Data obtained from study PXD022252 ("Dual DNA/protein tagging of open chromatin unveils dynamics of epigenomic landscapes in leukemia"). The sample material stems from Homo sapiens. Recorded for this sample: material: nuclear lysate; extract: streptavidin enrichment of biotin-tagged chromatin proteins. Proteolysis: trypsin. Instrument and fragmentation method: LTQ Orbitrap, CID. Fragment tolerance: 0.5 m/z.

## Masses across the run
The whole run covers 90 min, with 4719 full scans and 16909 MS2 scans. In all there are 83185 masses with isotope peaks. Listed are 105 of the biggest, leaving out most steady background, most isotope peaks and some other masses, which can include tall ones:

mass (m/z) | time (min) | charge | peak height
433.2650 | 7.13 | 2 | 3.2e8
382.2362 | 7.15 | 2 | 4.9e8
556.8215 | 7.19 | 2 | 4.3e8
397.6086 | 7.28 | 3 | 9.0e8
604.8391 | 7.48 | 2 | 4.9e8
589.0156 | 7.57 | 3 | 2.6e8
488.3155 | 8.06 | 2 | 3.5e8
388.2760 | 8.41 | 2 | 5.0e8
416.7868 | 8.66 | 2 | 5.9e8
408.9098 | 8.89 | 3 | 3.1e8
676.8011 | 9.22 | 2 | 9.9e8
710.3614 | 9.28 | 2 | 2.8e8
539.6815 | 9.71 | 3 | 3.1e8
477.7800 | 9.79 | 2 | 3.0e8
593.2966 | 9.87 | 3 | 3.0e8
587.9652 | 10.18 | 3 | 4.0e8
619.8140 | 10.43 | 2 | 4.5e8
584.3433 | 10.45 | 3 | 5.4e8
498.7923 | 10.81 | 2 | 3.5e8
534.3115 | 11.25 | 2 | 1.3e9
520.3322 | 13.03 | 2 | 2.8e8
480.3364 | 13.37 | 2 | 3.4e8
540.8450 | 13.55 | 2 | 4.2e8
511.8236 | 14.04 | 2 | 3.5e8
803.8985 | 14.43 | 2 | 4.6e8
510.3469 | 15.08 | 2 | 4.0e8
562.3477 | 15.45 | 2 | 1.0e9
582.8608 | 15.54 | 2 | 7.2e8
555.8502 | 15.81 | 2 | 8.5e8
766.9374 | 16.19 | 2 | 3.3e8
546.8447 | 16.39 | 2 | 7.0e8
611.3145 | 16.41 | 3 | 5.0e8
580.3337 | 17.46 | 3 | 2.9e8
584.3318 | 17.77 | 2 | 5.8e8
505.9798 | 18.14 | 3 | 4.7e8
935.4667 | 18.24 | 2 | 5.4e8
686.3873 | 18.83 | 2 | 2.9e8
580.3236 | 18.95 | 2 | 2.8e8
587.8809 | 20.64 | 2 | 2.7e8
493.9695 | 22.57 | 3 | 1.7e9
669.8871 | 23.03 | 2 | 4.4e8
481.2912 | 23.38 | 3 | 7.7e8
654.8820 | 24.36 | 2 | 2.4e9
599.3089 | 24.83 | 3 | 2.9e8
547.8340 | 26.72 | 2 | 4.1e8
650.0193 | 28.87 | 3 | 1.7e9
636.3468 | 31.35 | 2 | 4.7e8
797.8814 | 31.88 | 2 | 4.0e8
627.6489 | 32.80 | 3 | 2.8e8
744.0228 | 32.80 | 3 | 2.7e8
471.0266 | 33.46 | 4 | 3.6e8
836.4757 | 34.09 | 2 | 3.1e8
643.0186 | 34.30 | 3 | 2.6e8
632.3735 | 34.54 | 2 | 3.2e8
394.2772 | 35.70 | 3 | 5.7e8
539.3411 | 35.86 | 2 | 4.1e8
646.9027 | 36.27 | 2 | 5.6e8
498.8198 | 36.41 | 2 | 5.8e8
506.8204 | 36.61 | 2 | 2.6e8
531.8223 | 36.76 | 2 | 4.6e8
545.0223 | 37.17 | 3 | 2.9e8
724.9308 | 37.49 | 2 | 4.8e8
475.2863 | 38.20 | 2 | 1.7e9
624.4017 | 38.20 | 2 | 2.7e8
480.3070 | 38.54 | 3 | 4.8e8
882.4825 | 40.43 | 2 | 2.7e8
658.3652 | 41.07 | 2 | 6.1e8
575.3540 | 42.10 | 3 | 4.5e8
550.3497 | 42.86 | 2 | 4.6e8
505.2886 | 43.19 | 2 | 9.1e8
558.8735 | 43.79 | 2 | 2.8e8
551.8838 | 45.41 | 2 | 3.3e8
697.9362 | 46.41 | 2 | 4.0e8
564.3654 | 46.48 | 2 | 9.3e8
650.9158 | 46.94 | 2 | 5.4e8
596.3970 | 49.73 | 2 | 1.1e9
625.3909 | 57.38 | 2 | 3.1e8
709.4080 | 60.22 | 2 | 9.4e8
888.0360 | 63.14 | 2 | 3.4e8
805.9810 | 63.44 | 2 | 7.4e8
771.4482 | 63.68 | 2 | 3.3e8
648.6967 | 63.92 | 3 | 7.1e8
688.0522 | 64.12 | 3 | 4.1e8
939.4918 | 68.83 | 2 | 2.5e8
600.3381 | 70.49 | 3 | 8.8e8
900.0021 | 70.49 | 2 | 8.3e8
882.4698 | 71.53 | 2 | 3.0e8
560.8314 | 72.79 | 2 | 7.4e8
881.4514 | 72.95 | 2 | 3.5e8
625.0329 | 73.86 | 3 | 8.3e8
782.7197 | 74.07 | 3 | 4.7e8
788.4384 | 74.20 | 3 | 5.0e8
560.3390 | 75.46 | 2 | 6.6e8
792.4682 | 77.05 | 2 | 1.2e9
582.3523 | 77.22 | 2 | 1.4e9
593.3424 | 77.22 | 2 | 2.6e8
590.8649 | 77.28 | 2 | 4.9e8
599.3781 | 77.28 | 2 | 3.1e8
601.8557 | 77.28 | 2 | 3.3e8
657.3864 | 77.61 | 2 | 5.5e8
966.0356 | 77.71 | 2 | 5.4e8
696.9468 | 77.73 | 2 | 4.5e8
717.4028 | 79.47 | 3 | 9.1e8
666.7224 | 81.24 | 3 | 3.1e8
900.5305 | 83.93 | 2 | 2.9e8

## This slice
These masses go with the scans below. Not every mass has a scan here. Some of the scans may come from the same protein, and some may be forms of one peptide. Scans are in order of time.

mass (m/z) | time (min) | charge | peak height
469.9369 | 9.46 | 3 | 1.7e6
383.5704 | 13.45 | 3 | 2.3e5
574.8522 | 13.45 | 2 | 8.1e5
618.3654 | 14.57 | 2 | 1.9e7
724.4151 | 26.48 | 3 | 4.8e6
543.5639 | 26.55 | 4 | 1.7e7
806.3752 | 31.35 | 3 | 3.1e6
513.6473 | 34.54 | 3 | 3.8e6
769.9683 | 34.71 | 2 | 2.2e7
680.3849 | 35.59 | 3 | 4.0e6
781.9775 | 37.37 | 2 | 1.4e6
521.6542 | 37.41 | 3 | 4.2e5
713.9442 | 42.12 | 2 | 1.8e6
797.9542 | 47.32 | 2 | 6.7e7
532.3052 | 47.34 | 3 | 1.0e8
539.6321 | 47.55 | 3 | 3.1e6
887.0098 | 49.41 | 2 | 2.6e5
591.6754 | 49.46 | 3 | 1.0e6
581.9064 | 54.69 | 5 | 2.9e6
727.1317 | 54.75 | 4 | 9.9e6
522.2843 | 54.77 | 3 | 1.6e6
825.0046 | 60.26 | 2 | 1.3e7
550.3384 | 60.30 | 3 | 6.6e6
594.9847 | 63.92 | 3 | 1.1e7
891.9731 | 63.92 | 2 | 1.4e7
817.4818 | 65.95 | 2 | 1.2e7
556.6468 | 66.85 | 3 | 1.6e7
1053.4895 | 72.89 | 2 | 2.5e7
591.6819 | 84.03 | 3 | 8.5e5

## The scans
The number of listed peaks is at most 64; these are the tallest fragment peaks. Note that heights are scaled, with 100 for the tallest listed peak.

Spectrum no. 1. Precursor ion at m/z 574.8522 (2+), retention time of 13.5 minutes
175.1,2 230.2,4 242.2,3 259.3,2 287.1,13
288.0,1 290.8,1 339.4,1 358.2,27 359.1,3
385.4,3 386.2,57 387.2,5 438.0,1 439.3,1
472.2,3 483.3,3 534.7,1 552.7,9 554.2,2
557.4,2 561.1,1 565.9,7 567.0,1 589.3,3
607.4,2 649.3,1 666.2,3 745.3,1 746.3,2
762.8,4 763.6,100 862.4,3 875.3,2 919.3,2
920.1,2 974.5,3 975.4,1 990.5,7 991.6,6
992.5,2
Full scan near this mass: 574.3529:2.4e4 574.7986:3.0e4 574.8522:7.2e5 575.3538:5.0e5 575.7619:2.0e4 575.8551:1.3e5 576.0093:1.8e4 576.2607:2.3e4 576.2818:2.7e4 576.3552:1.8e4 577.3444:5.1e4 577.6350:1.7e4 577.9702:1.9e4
Annotation:
y1 +R	175.1
y4 +PTV	472.2
y6 +PP	666.2
y8 +VP	862.4
b1 +[TMT6plex]-G	287.1
b2 +V	386.2
b3 +P	483.3
b8	974.5
a2	358.2
prec-H2O++	565.9
b2 isotope	387.2
b8 isotope	975.4
Likeliest peptide: [TMT6plex]-GVPPPPTVR
Chance of being right: 0.99
From: KH domain-containing, RNA-binding, signal transduction-associated protein 1 (KHDRBS1, Q07666)

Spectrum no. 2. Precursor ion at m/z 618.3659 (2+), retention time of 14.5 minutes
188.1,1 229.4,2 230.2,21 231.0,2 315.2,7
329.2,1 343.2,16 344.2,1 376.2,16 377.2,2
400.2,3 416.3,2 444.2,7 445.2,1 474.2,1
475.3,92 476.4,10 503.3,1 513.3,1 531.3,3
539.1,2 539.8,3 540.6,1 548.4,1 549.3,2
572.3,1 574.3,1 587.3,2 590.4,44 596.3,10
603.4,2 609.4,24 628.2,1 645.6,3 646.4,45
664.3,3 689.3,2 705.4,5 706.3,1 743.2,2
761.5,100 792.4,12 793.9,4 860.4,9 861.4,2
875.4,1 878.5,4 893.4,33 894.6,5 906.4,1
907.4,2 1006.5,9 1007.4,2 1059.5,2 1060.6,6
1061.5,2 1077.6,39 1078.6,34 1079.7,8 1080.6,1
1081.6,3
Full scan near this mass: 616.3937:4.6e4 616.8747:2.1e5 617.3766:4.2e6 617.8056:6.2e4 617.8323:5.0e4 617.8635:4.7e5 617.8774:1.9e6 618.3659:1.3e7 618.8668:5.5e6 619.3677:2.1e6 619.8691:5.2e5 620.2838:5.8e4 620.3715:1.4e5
Annotation:
y1 +K[TMT6plex]	376.2
y2 +V	475.3
y3 +D	590.4
y4 +D	705.4
y5 +S	792.4
y6 +T	893.4
b1 +[TMT6plex]-L	343.2
b2 +T	444.2
b3 +S	531.3
b4 +D	646.4
b5 +D	761.5
b6 +V	860.4
b5-H2O	743.2
a1	315.2
prec-H2O++	609.4
y1 isotope	377.2
b2 isotope	445.2
y2 isotope	476.4
y4 isotope	706.3
b6 isotope	861.4
y6 isotope	894.6
Likeliest peptide: [TMT6plex]-LTSDDVK[TMT6plex]
Chance of being right: 0.99
From: Probable E3 ubiquitin-protein ligase HERC1 (HERC1, Q15751) (or a close relative)

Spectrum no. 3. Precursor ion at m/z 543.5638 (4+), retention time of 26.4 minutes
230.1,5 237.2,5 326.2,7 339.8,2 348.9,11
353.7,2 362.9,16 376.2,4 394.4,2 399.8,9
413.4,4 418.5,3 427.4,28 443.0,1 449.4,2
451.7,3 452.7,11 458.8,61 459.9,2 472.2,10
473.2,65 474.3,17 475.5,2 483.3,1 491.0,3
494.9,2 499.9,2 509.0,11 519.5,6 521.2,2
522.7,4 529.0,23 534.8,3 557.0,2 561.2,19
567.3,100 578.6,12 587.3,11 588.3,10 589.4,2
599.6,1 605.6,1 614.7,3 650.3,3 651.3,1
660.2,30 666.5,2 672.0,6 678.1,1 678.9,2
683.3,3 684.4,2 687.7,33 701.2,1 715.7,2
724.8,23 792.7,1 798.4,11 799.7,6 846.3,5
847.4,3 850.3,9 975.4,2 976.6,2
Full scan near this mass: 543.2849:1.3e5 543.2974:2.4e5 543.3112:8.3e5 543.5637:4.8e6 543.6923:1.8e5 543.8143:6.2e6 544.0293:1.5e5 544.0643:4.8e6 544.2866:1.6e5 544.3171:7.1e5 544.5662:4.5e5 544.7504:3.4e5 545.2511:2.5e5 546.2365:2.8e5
Annotation:
y1 +K[TMT6plex]	376.2
y2 +P	473.2
y3 +D	588.3
y5 +PL	798.4
y5++	399.8
y6++ +K[TMT6plex]	578.6
y7++ +Y	660.2
y8++ +E	724.8
b2 +[TMT6plex]-LE	472.2
b3 +D	587.3
b4++ +H	362.9
b5++ +E	427.4
b6++ +Y	509.0
b7++ +K[TMT6plex]	687.7
b7+++	458.8
y4-H2O	683.3
y9+++ or b9+++	529.0
y10+++ or b10+++	567.3
b10++ or y10++	850.3
y2 isotope	474.3
y3 isotope	589.4
y4-H2O isotope	684.4
Likeliest peptide: [TMT6plex]-LEDHEYK[TMT6plex]PLDPK[TMT6plex]
Chance of being right: 0.99
From: Calcium homeostasis endoplasmic reticulum protein (CHERP, Q8IWX8)

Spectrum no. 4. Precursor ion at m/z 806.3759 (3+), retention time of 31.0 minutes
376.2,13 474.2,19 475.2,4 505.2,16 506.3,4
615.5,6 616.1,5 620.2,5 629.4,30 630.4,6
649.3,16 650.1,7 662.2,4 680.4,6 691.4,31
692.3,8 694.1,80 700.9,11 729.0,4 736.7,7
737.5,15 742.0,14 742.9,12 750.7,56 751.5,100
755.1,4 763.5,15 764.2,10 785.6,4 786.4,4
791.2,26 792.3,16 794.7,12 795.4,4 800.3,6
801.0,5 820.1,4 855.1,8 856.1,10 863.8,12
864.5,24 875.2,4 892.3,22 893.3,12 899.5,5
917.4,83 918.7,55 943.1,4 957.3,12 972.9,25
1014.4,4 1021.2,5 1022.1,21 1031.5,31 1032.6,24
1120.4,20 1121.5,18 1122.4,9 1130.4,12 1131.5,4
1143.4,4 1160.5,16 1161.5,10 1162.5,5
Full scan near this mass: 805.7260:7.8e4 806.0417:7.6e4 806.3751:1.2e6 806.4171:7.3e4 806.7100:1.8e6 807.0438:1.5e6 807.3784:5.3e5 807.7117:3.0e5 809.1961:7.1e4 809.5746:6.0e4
Annotation:
y1 +K[TMT6plex]	376.2
y2 +E	505.2
y3 +W	691.4
y5 +PE	917.4
y6 +N	1031.5
y7 +E	1160.5
y8++ +H	649.3
y10++ +PM	763.5
y14++	972.9
b2 +[TMT6plex]-EN[Deamidated]	474.2
b4 +GM	662.2
b5 +E	791.2
b6 +T	892.3
b8 +PM	1120.4
b9++ +H	629.4
b10++ +E	694.1
b11++ +N	750.7
b13++ +PE	863.8
b14++ +W	957.3
y5-H2O	899.5
y6-NH3	1014.4
b9-H2O++	620.2
b11-H2O++	742.0
b2 isotope	475.2
y2 isotope	506.3
y3 isotope	692.3
b5 isotope	792.3
b6 isotope	893.3
y6 isotope	1032.6
y7 isotope	1161.5
Likeliest peptide: [TMT6plex]-EN[Deamidated]GMETPMHENPEWEK[TMT6plex]
Chance of being right: 0.95
From: Leukocyte receptor cluster member 8 (LENG8, Q96PV6)

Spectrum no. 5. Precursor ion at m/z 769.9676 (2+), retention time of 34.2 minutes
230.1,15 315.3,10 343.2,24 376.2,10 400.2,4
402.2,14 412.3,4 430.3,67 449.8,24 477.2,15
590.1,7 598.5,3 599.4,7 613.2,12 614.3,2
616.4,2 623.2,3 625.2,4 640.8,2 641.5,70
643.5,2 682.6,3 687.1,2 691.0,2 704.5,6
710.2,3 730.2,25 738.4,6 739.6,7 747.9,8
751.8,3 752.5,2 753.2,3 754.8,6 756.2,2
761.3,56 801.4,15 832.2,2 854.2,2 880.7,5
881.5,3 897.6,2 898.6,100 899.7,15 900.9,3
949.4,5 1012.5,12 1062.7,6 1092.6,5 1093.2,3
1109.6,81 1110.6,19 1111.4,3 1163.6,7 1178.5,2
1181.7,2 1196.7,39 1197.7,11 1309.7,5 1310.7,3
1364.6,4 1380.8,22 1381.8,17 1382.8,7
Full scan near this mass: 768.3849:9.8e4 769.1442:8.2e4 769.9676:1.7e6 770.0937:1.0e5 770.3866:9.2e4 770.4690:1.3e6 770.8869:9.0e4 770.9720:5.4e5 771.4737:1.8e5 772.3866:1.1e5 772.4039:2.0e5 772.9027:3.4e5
Annotation:
y1 +K[TMT6plex]	376.2
y2 +T	477.2
y4 +NL	704.5
y5 +P	801.4
y6 +P	898.6
y6++	449.8
y7 +N	1012.5
y8 +P	1109.6
y9 +S	1196.7
b1 +[TMT6plex]-L	343.2
b2 +S	430.3
b4 +PN	641.5
b5 +P	738.4
b7 +PN	949.4
b8 +L	1062.7
b9 +T	1163.6
y8-NH3	1092.6
b2-H2O	412.3
b4-H2O	623.2
a1	315.3
a2	402.2
a4	613.2
prec-H2O++	761.3
y6 isotope	899.7
y8 isotope	1110.6
y9 isotope	1197.7
Likeliest peptide: [TMT6plex]-LSPNPPNLTK[TMT6plex]
Chance of being right: 0.99
From: SWI/SNF-related matrix-associated actin-dependent regulator of chromatin subfamily A member 4 (SMARCA4, P51532)

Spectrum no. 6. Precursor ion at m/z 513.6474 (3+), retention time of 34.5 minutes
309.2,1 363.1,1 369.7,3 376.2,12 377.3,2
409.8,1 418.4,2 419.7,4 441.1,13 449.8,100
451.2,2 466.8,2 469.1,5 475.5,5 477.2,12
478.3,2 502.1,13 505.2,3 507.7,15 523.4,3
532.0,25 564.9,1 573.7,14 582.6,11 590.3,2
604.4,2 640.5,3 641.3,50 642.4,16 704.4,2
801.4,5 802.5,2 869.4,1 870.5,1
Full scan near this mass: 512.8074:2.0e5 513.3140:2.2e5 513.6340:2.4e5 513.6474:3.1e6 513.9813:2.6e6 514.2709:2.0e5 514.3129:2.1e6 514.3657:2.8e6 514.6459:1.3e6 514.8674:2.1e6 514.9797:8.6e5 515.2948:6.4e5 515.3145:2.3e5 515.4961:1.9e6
The same neutral mass as scan 5, at another charge and at about the same time. The peaks in common include that scan's b4, y1, y2, y4, y5 and y6++.
Annotation:
y1 +K[TMT6plex]	376.2
y2 +T	477.2
y3 +L	590.3
y4 +N	704.4
y5 +P	801.4
y6++ +P	449.8
b4	641.3
b5++ +P	369.7
b6++ +P	418.4
b7++ +N	475.5
b8++ +L	532.0
b9++ +T	582.6
y6-NH3++ or y6-H2O++	441.1
b9-H2O++ or b9-NH3++	573.7
prec-H2O+++	507.7
y1 isotope	377.3
y2 isotope	478.3
b4 isotope	642.4
y5 isotope	802.5
Likeliest peptide: [TMT6plex]-LSPNPPNLTK[TMT6plex]
Chance of being right: 0.99
From: SWI/SNF-related matrix-associated actin-dependent regulator of chromatin subfamily A member 4 (SMARCA4, P51532)

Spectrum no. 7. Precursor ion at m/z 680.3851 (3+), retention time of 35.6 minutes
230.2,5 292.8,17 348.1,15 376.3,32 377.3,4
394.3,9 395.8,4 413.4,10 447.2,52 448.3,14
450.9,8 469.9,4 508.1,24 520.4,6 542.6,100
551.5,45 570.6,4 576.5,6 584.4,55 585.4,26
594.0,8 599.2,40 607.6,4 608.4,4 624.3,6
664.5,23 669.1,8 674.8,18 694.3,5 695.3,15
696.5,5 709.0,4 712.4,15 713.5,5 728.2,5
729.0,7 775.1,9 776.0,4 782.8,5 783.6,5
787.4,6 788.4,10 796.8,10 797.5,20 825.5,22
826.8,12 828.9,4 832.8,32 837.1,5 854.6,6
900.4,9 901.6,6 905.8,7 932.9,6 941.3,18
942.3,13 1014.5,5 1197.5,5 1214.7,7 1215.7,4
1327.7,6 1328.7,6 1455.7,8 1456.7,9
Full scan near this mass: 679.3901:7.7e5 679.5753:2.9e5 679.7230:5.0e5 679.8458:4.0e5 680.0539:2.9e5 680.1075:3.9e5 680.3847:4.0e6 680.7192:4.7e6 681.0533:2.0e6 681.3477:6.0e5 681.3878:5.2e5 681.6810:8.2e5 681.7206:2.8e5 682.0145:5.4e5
Annotation:
y1 +K[TMT6plex]	376.3
y2 +A	447.2
y3 +H	584.4
y3++	292.8
y4 +Q	712.4
y5 +L	825.5
y5++	413.4
y6++ +I	469.9
y8++ +NS	570.6
y12++	837.1
b3 +[TMT6plex]-HQE	624.3
b4 +Y	787.4
b4++	394.3
b5 +L	900.4
b5++	450.9
b6 +N	1014.5
b6++	508.1
b7++ +S	551.5
b8 +I	1214.7
b9 +L	1327.7
b9++	664.5
b10 +Q	1455.7
b11++ +H	796.8
b12++ +A	832.8
y4-NH3	695.3
b8-NH3	1197.5
b7-H2O++ or b7-NH3++	542.6
b8-H2O++ or b8-NH3++	599.2
b11-NH3++ or b11-H2O++	788.4
prec-H2O+++	674.8
y1 isotope	377.3
y2 isotope	448.3
y3 isotope	585.4
y4-NH3 isotope	696.5
y4 isotope	713.5
b8 isotope	1215.7
b9 isotope	1328.7
b10 isotope	1456.7
Likeliest peptide: [TMT6plex]-HQEYLNSILQHAK[TMT6plex]
Chance of being right: 0.99
From: SWI/SNF-related matrix-associated actin-dependent regulator of chromatin subfamily A member 4 (SMARCA4, P51532) (or a close relative)

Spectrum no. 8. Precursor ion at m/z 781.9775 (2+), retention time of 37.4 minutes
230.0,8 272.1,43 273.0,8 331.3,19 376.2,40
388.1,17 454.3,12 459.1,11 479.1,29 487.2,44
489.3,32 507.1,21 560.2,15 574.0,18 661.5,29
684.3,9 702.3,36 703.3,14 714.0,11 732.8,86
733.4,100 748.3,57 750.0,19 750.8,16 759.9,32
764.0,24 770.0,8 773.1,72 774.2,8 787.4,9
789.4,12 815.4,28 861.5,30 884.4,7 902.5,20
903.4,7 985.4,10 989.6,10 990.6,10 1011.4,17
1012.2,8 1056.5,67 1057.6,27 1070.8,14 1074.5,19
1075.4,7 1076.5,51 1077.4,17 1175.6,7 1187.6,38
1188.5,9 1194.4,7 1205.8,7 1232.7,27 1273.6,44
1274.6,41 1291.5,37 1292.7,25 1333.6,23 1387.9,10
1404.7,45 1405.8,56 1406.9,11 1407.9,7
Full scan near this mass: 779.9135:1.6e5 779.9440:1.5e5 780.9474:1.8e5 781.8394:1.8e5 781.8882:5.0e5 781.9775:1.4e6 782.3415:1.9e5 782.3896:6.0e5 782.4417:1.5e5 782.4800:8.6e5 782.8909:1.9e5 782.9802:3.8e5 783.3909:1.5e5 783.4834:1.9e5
Annotation:
y1 +K[TMT6plex]	376.2
y2 +L	489.3
y4 +TA	661.5
y5 +S	748.3
y6 +L	861.5
y7 +Q	989.6
y8 +S	1076.5
y9 +V	1175.6
y10 +G	1232.7
b1 +[TMT6plex]-T	331.3
b2 +G	388.1
b3 +V	487.2
b5 +SQ	702.3
b6 +L	815.4
b7 +S	902.5
b9 +TA	1074.5
b10 +L	1187.6
b5-H2O	684.3
b7-H2O	884.4
b8-H2O	985.4
b9-H2O	1056.5
a6	787.4
prec-H2O++	773.1
b5 isotope	703.3
b7 isotope	903.4
b9 isotope	1075.4
y8 isotope	1077.4
b10 isotope	1188.5
Likeliest peptide: [TMT6plex]-TGVSQLSTALK[TMT6plex]
Chance of being right: 0.99
From: Probable E3 ubiquitin-protein ligase HERC1 (HERC1, Q15751)

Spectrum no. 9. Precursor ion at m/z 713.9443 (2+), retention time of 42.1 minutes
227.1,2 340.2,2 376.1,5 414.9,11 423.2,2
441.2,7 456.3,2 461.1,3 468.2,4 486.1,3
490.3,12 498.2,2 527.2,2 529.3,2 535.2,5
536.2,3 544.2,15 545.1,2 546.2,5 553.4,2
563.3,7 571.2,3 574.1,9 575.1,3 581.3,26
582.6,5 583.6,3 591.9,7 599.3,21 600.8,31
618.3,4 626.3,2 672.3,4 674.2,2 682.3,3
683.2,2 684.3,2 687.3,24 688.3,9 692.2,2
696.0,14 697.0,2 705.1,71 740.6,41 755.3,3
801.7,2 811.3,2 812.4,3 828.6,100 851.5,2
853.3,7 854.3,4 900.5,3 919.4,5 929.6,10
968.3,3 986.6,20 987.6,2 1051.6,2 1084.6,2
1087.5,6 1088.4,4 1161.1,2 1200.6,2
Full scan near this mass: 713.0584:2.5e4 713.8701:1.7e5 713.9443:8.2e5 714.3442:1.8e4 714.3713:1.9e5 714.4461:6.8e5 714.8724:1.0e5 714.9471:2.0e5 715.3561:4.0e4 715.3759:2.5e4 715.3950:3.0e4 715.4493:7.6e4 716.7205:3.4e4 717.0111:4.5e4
Annotation:
y1 +K[TMT6plex]	376.1
y2 +N	490.3
y3 +Q	618.3
y5 +PL	828.6
y5++	414.9
y6 +T	929.6
y7 +G	986.6
y8 +T	1087.5
y8++	544.2
y9++ +L	600.8
b2 +LL	227.1
b3 +L	340.2
b4 +T	441.2
b5 +G	498.2
b6 +T	599.3
b10	1051.6
b4-H2O	423.2
b6-H2O	581.3
b9-H2O	919.4
prec-H2O++	705.1
y7 isotope	987.6
y8 isotope	1088.4
Likeliest peptide: LLLTGTPLQNK[TMT6plex]
Chance of being right: 0.55
Other contenders: ILLTGTPLQNK[TMT6plex] 0.40
The I/L forms fit the peaks equally well.
From: SWI/SNF-related matrix-associated actin-dependent regulator of chromatin subfamily A member 4 (SMARCA4, P51532) (or a close relative)

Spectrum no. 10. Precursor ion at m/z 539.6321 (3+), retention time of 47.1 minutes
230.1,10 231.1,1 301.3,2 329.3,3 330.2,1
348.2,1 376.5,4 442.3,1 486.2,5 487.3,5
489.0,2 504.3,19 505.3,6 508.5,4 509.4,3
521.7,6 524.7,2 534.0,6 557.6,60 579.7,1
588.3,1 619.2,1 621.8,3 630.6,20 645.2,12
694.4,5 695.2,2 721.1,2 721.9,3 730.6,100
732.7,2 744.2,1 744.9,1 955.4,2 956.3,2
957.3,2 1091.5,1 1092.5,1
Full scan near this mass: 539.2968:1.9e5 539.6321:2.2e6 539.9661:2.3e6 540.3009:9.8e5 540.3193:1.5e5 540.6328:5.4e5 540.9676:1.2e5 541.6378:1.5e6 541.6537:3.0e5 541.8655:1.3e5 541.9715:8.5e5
Annotation:
y1 +K[TMT6plex]	376.5
y2 +Q	504.3
y7++	524.7
y9++ +IQ	645.2
b1 +[TMT6plex]-V	329.3
b8++	557.6
y2-H2O	486.2
prec-H2O+++	534.0
y2 isotope	505.3
Likeliest peptide: [TMT6plex]-VIQAGMFDQK[TMT6plex] plus a sodium ion in place of a proton (+21.982 Da), site not determined
Chance of being right: 0.40
From: SWI/SNF-related matrix-associated actin-dependent regulator of chromatin subfamily A member 4 (SMARCA4, P51532) (or a close relative), if the peptide is right

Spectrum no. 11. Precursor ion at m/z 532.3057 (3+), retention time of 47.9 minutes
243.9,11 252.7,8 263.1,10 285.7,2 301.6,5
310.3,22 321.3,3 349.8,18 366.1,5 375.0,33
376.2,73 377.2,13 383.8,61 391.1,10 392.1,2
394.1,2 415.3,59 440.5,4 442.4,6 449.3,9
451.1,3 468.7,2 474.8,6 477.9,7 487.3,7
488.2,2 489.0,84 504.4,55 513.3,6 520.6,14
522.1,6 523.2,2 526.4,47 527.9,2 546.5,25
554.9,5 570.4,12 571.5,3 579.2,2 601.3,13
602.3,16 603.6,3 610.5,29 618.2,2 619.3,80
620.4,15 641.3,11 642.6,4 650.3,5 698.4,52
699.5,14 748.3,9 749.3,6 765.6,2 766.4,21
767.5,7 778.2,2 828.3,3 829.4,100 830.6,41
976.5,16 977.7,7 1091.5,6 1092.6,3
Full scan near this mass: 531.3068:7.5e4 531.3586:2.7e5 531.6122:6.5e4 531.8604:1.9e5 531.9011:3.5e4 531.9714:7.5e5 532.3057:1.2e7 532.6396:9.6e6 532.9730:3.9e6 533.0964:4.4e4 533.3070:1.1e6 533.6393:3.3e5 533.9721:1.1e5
Annotation:
y1 +K[TMT6plex]	376.2
y2 +Q	504.4
y2++	252.7
y3 +D	619.3
y3++	310.3
y4 +F	766.4
y4++	383.8
y5++ +M	449.3
y6++ +G	477.9
y7++ +A	513.3
b3 +[TMT6plex]-VIQ	570.4
b4 +A	641.3
b5 +G	698.4
b5++	349.8
b6 +M	829.4
b6++	415.3
b7 +F	976.5
b7++	489.0
b8 +D	1091.5
b8++	546.5
b9++ +Q	610.5
y2-NH3	487.3
y3-NH3	602.3
y4-H2O	748.3
y6-H2O++	468.7
y3-H2O or b9-H2O++	601.3
prec-H2O+++	526.4
y1 isotope	377.2
y2-NH3 isotope	488.2
b3 isotope	571.5
y3 isotope	620.4
b5 isotope	699.5
y4 isotope	767.5
b6 isotope	830.6
b8 isotope	1092.6
Likeliest peptide: [TMT6plex]-VIQAGMFDQK[TMT6plex]
Chance of being right: 0.99
From: SWI/SNF-related matrix-associated actin-dependent regulator of chromatin subfamily A member 4 (SMARCA4, P51532) (or a close relative)

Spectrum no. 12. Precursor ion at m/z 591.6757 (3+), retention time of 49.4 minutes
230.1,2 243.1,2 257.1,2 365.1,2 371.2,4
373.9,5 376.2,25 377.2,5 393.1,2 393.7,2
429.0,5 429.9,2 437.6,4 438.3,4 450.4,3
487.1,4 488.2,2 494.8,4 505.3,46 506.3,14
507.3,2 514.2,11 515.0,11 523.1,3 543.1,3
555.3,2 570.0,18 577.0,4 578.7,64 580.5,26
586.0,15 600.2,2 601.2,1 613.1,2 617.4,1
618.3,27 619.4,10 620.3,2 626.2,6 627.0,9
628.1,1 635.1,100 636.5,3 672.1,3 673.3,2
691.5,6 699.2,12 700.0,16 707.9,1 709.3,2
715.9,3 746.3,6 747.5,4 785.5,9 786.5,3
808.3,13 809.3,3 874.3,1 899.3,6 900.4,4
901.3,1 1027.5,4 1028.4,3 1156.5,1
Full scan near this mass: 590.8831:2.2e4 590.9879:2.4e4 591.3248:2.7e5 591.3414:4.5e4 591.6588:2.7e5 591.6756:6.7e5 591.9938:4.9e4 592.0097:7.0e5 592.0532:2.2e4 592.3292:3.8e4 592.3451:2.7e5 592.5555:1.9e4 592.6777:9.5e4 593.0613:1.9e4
Annotation:
y1 +K[TMT6plex]	376.2
y2 +E	505.3
y3 +L	618.3
y4 +Q	746.3
y5++ +Q	437.6
y6++ +N	494.8
b5	785.5
b6 +N	899.3
b6++	450.4
b7 +Q	1027.5
b7++	514.2
b8++ +Q	578.7
b9++ +L	635.1
b10++ +E	699.2
y2-H2O	487.1
y1 isotope	377.2
y2-H2O isotope	488.2
y2 isotope	506.3
y3 isotope	619.4
y4 isotope	747.5
b5 isotope	786.5
b6 isotope	900.4
b7 isotope	1028.4
Likeliest peptide: [TMT6plex]-ALEELNQQLEK[TMT6plex]
Chance of being right: 0.99
From: Coiled-coil domain-containing protein 34 (CCDC34, Q96HJ3)

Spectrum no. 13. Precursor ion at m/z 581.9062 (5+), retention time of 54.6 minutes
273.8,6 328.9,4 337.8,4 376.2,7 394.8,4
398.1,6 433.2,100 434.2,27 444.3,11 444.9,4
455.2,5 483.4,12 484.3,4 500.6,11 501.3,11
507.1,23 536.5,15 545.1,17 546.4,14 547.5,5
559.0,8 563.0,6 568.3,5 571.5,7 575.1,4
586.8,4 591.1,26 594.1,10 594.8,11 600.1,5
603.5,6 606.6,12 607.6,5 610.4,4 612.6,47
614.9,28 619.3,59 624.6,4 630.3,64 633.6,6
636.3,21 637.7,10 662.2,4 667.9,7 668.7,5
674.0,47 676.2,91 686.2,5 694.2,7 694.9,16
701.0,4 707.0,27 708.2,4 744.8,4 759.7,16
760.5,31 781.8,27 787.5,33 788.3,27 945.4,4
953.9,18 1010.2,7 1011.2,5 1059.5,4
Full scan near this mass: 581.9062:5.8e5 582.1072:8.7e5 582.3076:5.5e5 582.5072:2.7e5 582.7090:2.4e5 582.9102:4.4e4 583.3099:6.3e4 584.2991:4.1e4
Annotation:
y1 +K[TMT6plex]	376.2
y2 +G	433.2
y3 +L	546.4
y5 +NQ	788.3
y6++ +V	444.3
y8++ +AL	536.5
b9++	594.1
b10++ +Y	676.2
b12++ +PA	759.7
b16++	953.9
b17++ +L	1010.2
b18++ +V	1059.5
b3-H2O	591.1
y2 isotope	434.2
y3 isotope	547.5
Likeliest peptide: [TMT6plex]-YESGDHVAVYPANDSALVNQLGK[TMT6plex]
Chance of being right: 0.99
From: NADPH--cytochrome P450 reductase (POR, P16435)

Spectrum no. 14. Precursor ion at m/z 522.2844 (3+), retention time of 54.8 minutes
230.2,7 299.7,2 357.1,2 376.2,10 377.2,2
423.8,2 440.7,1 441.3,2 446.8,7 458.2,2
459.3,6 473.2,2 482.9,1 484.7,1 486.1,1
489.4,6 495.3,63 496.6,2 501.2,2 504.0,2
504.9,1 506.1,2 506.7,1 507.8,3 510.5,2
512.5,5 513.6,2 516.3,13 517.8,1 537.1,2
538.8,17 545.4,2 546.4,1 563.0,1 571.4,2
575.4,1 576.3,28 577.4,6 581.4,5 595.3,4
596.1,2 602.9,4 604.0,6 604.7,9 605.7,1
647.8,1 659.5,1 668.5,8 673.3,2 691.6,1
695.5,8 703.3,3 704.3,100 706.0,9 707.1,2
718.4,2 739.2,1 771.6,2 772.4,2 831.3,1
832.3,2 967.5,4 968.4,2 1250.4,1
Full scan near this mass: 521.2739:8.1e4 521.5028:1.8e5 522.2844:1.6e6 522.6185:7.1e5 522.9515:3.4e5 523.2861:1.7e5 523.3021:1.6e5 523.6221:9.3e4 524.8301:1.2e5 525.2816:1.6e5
Annotation: none
Likeliest peptide: no peptide assigned

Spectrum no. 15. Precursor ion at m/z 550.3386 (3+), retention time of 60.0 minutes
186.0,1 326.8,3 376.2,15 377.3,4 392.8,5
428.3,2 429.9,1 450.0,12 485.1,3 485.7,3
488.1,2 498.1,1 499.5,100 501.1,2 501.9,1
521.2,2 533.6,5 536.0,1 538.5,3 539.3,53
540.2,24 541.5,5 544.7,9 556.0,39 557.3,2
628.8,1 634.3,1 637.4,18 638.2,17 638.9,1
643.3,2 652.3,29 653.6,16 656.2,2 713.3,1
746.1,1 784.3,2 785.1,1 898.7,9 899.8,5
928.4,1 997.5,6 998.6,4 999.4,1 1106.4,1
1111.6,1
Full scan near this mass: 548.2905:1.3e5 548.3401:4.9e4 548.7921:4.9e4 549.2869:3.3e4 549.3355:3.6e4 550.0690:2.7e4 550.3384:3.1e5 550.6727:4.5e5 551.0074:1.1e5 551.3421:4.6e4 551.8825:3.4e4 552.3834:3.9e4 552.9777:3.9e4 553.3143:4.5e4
Annotation:
y1 +K[TMT6plex]	376.2
y2 +Y	539.3
y3 +I	652.3
y3++	326.8
b6++	392.8
b7++ +N	450.0
b8 +V	997.5
b8++	499.5
b9++ +I	556.0
b10++ +Y	637.4
y1 isotope	377.3
y2 isotope	540.2
b8 isotope	998.6
Likeliest peptide: [TMT6plex]-IALEGANVIYK[TMT6plex]
Chance of being right: 0.99
From: TATA box-binding protein-like 1 (TBPL1, P62380)

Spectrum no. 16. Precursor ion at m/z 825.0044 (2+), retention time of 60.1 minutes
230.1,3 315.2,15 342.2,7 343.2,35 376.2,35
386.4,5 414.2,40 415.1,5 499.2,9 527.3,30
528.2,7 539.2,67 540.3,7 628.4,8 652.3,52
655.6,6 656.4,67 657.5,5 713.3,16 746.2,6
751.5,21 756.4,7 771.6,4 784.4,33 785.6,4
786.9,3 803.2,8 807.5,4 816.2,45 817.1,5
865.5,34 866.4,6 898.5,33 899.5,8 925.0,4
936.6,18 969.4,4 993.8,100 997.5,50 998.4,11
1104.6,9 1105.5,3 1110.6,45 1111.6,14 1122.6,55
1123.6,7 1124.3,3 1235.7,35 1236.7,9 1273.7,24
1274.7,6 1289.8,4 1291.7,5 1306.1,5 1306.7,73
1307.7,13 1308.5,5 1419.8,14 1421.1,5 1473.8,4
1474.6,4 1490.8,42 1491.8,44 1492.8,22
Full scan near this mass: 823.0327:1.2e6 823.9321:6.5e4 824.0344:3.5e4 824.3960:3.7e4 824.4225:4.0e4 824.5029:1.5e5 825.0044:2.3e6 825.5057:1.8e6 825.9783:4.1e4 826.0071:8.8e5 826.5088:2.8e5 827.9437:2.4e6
Same neutral mass as scan 15, in a different charge state and at about the same time. Shared peaks include that scan's b8, y1, y2 and y3.
Annotation:
y1 +K[TMT6plex]	376.2
y2 +Y	539.2
y3 +I	652.3
y4 +V	751.5
y5 +N	865.5
y6 +A	936.6
y8 +EG	1122.6
y9 +L	1235.7
y10 +A	1306.7
b1 +[TMT6plex]-I	343.2
b2 +A	414.2
b3 +L	527.3
b4 +E	656.4
b5 +G	713.3
b6 +A	784.4
b7 +N	898.5
b8 +V	997.5
b9 +I	1110.6
b10 +Y	1273.7
y8-H2O	1104.6
y10-NH3	1289.8
a1	315.2
a2	386.4
a3	499.2
a4	628.4
a6	756.4
prec-H2O++	816.2
b2 isotope	415.1
b3 isotope	528.2
y2 isotope	540.3
b4 isotope	657.5
b6 isotope	785.6
y5 isotope	866.4
b7 isotope	899.5
b8 isotope	998.4
b9 isotope	1111.6
y8 isotope	1123.6
y9 isotope	1236.7
b10 isotope	1274.7
y10 isotope	1307.7
Likeliest peptide: [TMT6plex]-IALEGANVIYK[TMT6plex]
Chance of being right: 0.99
From: TATA box-binding protein-like 1 (TBPL1, P62380)

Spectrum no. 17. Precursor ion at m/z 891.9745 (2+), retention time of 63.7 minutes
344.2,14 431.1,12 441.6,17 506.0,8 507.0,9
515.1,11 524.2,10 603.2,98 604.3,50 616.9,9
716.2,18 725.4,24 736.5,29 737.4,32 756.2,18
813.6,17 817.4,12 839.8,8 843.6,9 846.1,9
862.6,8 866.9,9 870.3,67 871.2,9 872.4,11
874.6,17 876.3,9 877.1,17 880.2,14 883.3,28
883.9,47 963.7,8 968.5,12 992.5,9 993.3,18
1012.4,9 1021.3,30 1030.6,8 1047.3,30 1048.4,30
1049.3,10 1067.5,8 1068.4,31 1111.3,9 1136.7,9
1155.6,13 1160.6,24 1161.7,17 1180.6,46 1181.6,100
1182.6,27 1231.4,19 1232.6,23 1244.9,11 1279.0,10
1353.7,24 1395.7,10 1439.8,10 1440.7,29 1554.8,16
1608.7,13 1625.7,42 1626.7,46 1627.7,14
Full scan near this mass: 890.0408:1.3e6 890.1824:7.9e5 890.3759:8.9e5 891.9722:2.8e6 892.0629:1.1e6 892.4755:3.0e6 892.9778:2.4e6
Annotation:
y6	736.5
y9 +TTE	1067.5
y10 +I	1180.6
y13 +SGD	1439.8
b1 +[TMT6plex]-N	344.2
b2 +S	431.1
b4 +GD	603.2
b5 +I	716.2
b6 +T	817.4
b8 +TE	1047.3
b9 +L	1160.6
b10 +A	1231.4
b13 +YLT	1608.7
b8-NH3	1030.6
prec-H2O++	883.3
prec-NH3++	883.9
b4 isotope	604.3
b9 isotope	1161.7
Likeliest peptide: [TMT6plex]-NSGDITTELAYLTR
Chance of being right: 0.99
From: Leukocyte receptor cluster member 8 (LENG8, Q96PV6)

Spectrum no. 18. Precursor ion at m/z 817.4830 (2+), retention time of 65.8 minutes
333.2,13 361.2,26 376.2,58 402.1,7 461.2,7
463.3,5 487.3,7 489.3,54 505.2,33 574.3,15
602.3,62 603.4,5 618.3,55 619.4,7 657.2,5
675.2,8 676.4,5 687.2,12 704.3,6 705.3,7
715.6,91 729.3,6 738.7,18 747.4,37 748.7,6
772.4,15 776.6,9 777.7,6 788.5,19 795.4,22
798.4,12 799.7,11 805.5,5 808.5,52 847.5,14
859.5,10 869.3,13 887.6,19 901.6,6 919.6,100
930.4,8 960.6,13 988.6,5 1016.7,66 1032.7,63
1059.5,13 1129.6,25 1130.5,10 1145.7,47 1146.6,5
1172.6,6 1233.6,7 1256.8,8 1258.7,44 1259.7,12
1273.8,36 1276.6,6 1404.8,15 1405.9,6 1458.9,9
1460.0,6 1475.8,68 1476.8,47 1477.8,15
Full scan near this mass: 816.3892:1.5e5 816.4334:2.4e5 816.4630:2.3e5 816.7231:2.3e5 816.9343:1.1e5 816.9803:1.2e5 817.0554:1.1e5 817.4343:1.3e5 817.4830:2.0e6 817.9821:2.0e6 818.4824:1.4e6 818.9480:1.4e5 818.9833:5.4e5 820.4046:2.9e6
Annotation:
y1 +K[TMT6plex]	376.2
y2 +E	505.2
y3 +I	618.3
y4 +E	747.4
y6 +TA	919.6
y7 +L	1032.7
y8 +L	1145.7
y9 +Q	1273.8
b1 +[TMT6plex]-M	361.2
b2 +Q	489.3
b3 +L	602.3
b4 +L	715.6
b6 +TA	887.6
b7 +E	1016.7
b8 +I	1129.6
b9 +E	1258.7
y2-H2O	487.3
y6-H2O	901.6
y9-NH3	1256.8
b5-H2O	798.4
b6-H2O	869.3
a1	333.2
a2	461.2
a3	574.3
a4	687.2
a5	788.5
a6	859.5
a7	988.6
prec-H2O++	808.5
b3 isotope	603.4
y3 isotope	619.4
b8 isotope	1130.5
y8 isotope	1146.6
b9 isotope	1259.7
Likeliest peptide: [TMT6plex]-MQLLTAEIEK[TMT6plex]
Chance of being right: 0.99
From: KH domain-containing, RNA-binding, signal transduction-associated protein 1 (KHDRBS1, Q07666)

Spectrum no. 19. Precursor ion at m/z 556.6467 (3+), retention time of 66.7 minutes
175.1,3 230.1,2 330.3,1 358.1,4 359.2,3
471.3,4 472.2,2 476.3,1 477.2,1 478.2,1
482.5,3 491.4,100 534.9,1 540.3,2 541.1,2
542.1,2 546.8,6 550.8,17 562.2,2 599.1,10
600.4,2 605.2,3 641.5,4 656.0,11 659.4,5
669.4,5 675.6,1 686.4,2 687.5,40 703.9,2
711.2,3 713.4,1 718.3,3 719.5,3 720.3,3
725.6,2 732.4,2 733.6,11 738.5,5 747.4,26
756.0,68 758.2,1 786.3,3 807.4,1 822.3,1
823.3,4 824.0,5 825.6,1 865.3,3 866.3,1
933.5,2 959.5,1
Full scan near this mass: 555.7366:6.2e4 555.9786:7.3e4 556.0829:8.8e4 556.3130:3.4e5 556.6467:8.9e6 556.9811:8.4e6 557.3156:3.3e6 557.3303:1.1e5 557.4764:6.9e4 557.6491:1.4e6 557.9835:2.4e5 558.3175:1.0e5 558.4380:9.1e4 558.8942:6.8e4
Annotation: none
Likeliest peptide: none found

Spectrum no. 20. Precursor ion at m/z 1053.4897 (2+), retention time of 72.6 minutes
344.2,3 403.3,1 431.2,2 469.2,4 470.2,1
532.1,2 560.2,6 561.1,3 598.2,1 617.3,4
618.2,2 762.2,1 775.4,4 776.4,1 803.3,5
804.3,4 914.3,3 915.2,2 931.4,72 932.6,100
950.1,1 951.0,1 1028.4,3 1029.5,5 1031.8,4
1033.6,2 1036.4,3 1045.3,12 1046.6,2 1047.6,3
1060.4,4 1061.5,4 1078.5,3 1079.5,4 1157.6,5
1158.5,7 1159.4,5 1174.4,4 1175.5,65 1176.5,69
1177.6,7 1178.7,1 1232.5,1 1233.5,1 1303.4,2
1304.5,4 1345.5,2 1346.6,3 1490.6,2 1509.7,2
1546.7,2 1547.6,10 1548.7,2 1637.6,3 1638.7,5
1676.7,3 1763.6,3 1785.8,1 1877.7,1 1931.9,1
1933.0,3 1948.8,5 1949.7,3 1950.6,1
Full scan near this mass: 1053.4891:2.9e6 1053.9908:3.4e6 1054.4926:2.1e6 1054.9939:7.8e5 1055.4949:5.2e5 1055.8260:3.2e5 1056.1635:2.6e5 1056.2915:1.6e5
Annotation:
y3 +FFR	469.2
y4 +E	598.2
y7 +GLY	931.4
y9 +QN[Deamidated]	1174.4
y10 +E	1303.4
y12 +GW	1546.7
b1 +[TMT6plex]-N	344.2
b2 +S	431.2
b3 +E	560.2
b4 +G	617.3
b5 +W	803.3
b7 +EQ	1060.4
b8 +N[Deamidated]	1175.5
b9 +G	1232.5
b12 +LYE	1637.6
b14 +FF	1931.9
y8-H2O	1028.4
b8-NH3	1158.5
b11-H2O	1490.6
a5	775.4
prec-NH3++	1045.3
y3 isotope	470.2
b3 isotope	561.1
b4 isotope	618.2
b8-NH3 isotope	1159.4
b9 isotope	1233.5
Likeliest peptide: [TMT6plex]-NSEGWEQN[Deamidated]GLYEFFR
Chance of being right: 0.99
From: Calcium homeostasis endoplasmic reticulum protein (CHERP, Q8IWX8)

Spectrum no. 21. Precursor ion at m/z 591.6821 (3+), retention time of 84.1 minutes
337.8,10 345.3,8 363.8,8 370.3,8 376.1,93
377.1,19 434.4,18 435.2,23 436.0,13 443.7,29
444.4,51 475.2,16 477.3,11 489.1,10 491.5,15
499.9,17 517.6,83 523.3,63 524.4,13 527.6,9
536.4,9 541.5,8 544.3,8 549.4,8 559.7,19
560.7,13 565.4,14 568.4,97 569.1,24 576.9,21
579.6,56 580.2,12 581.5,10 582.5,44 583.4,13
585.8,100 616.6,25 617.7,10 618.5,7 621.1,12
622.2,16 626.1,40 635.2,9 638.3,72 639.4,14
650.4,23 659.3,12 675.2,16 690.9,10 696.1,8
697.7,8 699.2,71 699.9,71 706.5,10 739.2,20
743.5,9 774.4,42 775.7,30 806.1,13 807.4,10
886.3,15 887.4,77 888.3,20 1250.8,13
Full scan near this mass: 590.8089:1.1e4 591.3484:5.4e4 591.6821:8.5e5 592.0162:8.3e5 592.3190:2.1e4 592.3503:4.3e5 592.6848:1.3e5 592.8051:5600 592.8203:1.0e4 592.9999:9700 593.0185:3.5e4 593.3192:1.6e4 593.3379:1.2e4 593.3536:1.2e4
Annotation:
y1 +K[TMT6plex]	376.1
y2 +F	523.3
y3 +D	638.3
y4 +T	739.2
y4++	370.3
y5 +F	886.3
y5++	443.7
b4	675.2
b5 +V	774.4
b6 +I	887.4
b6++	444.4
b7++ +F	517.6
b8++ +T	568.4
b9++ +D	626.1
b10++ +F	699.9
y7-NH3++	541.5
prec-H2O+++	585.8
y1 isotope	377.1
y2 isotope	524.4
y3 isotope	639.4
b6 isotope	888.3
Likeliest peptide: [TMT6plex]-LGFQVIFTDFK[TMT6plex]
Chance of being right: 0.99
From: TATA box-binding protein-like 1 (TBPL1, P62380)

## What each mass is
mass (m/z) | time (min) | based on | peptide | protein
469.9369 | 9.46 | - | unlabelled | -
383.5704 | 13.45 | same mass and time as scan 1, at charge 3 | [TMT6plex]-GVPPPPTVR | KHDRBS1
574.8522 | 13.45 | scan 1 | [TMT6plex]-GVPPPPTVR | KHDRBS1
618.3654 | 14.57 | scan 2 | [TMT6plex]-LTSDDVK[TMT6plex] | HERC1 (or a close relative)
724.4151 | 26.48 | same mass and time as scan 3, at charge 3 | [TMT6plex]-LEDHEYK[TMT6plex]PLDPK[TMT6plex] | CHERP
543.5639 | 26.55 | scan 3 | [TMT6plex]-LEDHEYK[TMT6plex]PLDPK[TMT6plex] | CHERP
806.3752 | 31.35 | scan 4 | [TMT6plex]-EN[Deamidated]GMETPMHENPEWEK[TMT6plex] | LENG8
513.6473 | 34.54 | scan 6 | [TMT6plex]-LSPNPPNLTK[TMT6plex] | SMARCA4
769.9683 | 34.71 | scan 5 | [TMT6plex]-LSPNPPNLTK[TMT6plex] | SMARCA4
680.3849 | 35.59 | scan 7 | [TMT6plex]-HQEYLNSILQHAK[TMT6plex] | SMARCA4 (or a close relative)
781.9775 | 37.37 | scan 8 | [TMT6plex]-TGVSQLSTALK[TMT6plex] | HERC1
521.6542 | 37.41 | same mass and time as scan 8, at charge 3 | [TMT6plex]-TGVSQLSTALK[TMT6plex] | HERC1
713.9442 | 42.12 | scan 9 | LLLTGTPLQNK[TMT6plex] (I or L uncertain) | SMARCA4 (or a close relative)
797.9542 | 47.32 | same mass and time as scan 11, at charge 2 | [TMT6plex]-VIQAGMFDQK[TMT6plex] | SMARCA4 (or a close relative)
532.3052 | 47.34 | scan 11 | [TMT6plex]-VIQAGMFDQK[TMT6plex] | SMARCA4 (or a close relative)
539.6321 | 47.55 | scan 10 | [TMT6plex]-VIQAGMFDQK[TMT6plex] with a sodium ion in place of a proton (+21.982 Da); the site is not settled (only a guess) | SMARCA4 (or a close relative), if the peptide is right
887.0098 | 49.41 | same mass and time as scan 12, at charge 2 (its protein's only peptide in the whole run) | [TMT6plex]-ALEELNQQLEK[TMT6plex] | CCDC34 (rests on one peptide)
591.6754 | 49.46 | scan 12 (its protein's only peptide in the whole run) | [TMT6plex]-ALEELNQQLEK[TMT6plex] | CCDC34 (rests on one peptide)
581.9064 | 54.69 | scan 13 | [TMT6plex]-YESGDHVAVYPANDSALVNQLGK[TMT6plex] | POR
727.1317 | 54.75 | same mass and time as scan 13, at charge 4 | [TMT6plex]-YESGDHVAVYPANDSALVNQLGK[TMT6plex] | POR
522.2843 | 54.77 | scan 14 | unlabelled | -
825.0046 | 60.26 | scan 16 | [TMT6plex]-IALEGANVIYK[TMT6plex] | TBPL1
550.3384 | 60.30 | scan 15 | [TMT6plex]-IALEGANVIYK[TMT6plex] | TBPL1
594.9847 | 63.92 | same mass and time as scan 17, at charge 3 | [TMT6plex]-NSGDITTELAYLTR | LENG8
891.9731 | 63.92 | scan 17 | [TMT6plex]-NSGDITTELAYLTR | LENG8
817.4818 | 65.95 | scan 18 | [TMT6plex]-MQLLTAEIEK[TMT6plex] | KHDRBS1
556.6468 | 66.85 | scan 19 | unlabelled | -
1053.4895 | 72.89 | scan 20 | [TMT6plex]-NSEGWEQN[Deamidated]GLYEFFR | CHERP
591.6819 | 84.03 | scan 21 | [TMT6plex]-LGFQVIFTDFK[TMT6plex] | TBPL1

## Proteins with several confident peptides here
- Scans 1 and 18: 2 peptides of KH domain-containing, RNA-binding, signal transduction-associated protein 1 (KHDRBS1, Q07666). These scans cover residues 122-131 and 332-340 of its 443 residues.
- Scans 2 and 8: 2 peptides of Probable E3 ubiquitin-protein ligase HERC1 (HERC1, Q15751). These scans cover residues 1802-1812 and 2444-2450 of its 4861 residues. 1 of the peptides could also come from a close relative.
- Scans 3 and 20: 2 peptides of Calcium homeostasis endoplasmic reticulum protein (CHERP, Q8IWX8). These scans cover residues 661-672 and 704-718 of its 916 residues.
- Scans 4 and 17: 2 peptides of Leukocyte receptor cluster member 8 (LENG8, Q96PV6). These scans cover residues 26-41 and 675-688 of its 800 residues.
- Scans 5, 6, 7, 9 and 11: 4 peptides of SWI/SNF-related matrix-associated actin-dependent regulator of chromatin subfamily A member 4 (SMARCA4, P51532). These scans cover residues 472-484, 907-917, 1228-1237 and 1451-1460 of its 1647 residues. 3 of the peptides could also come from a close relative. Scan 10 may belong here too.
- Scans 15, 16 and 21: 2 peptides of TATA box-binding protein-like 1 (TBPL1, P62380). These scans cover residues 31-41 and 91-101 of its 186 residues.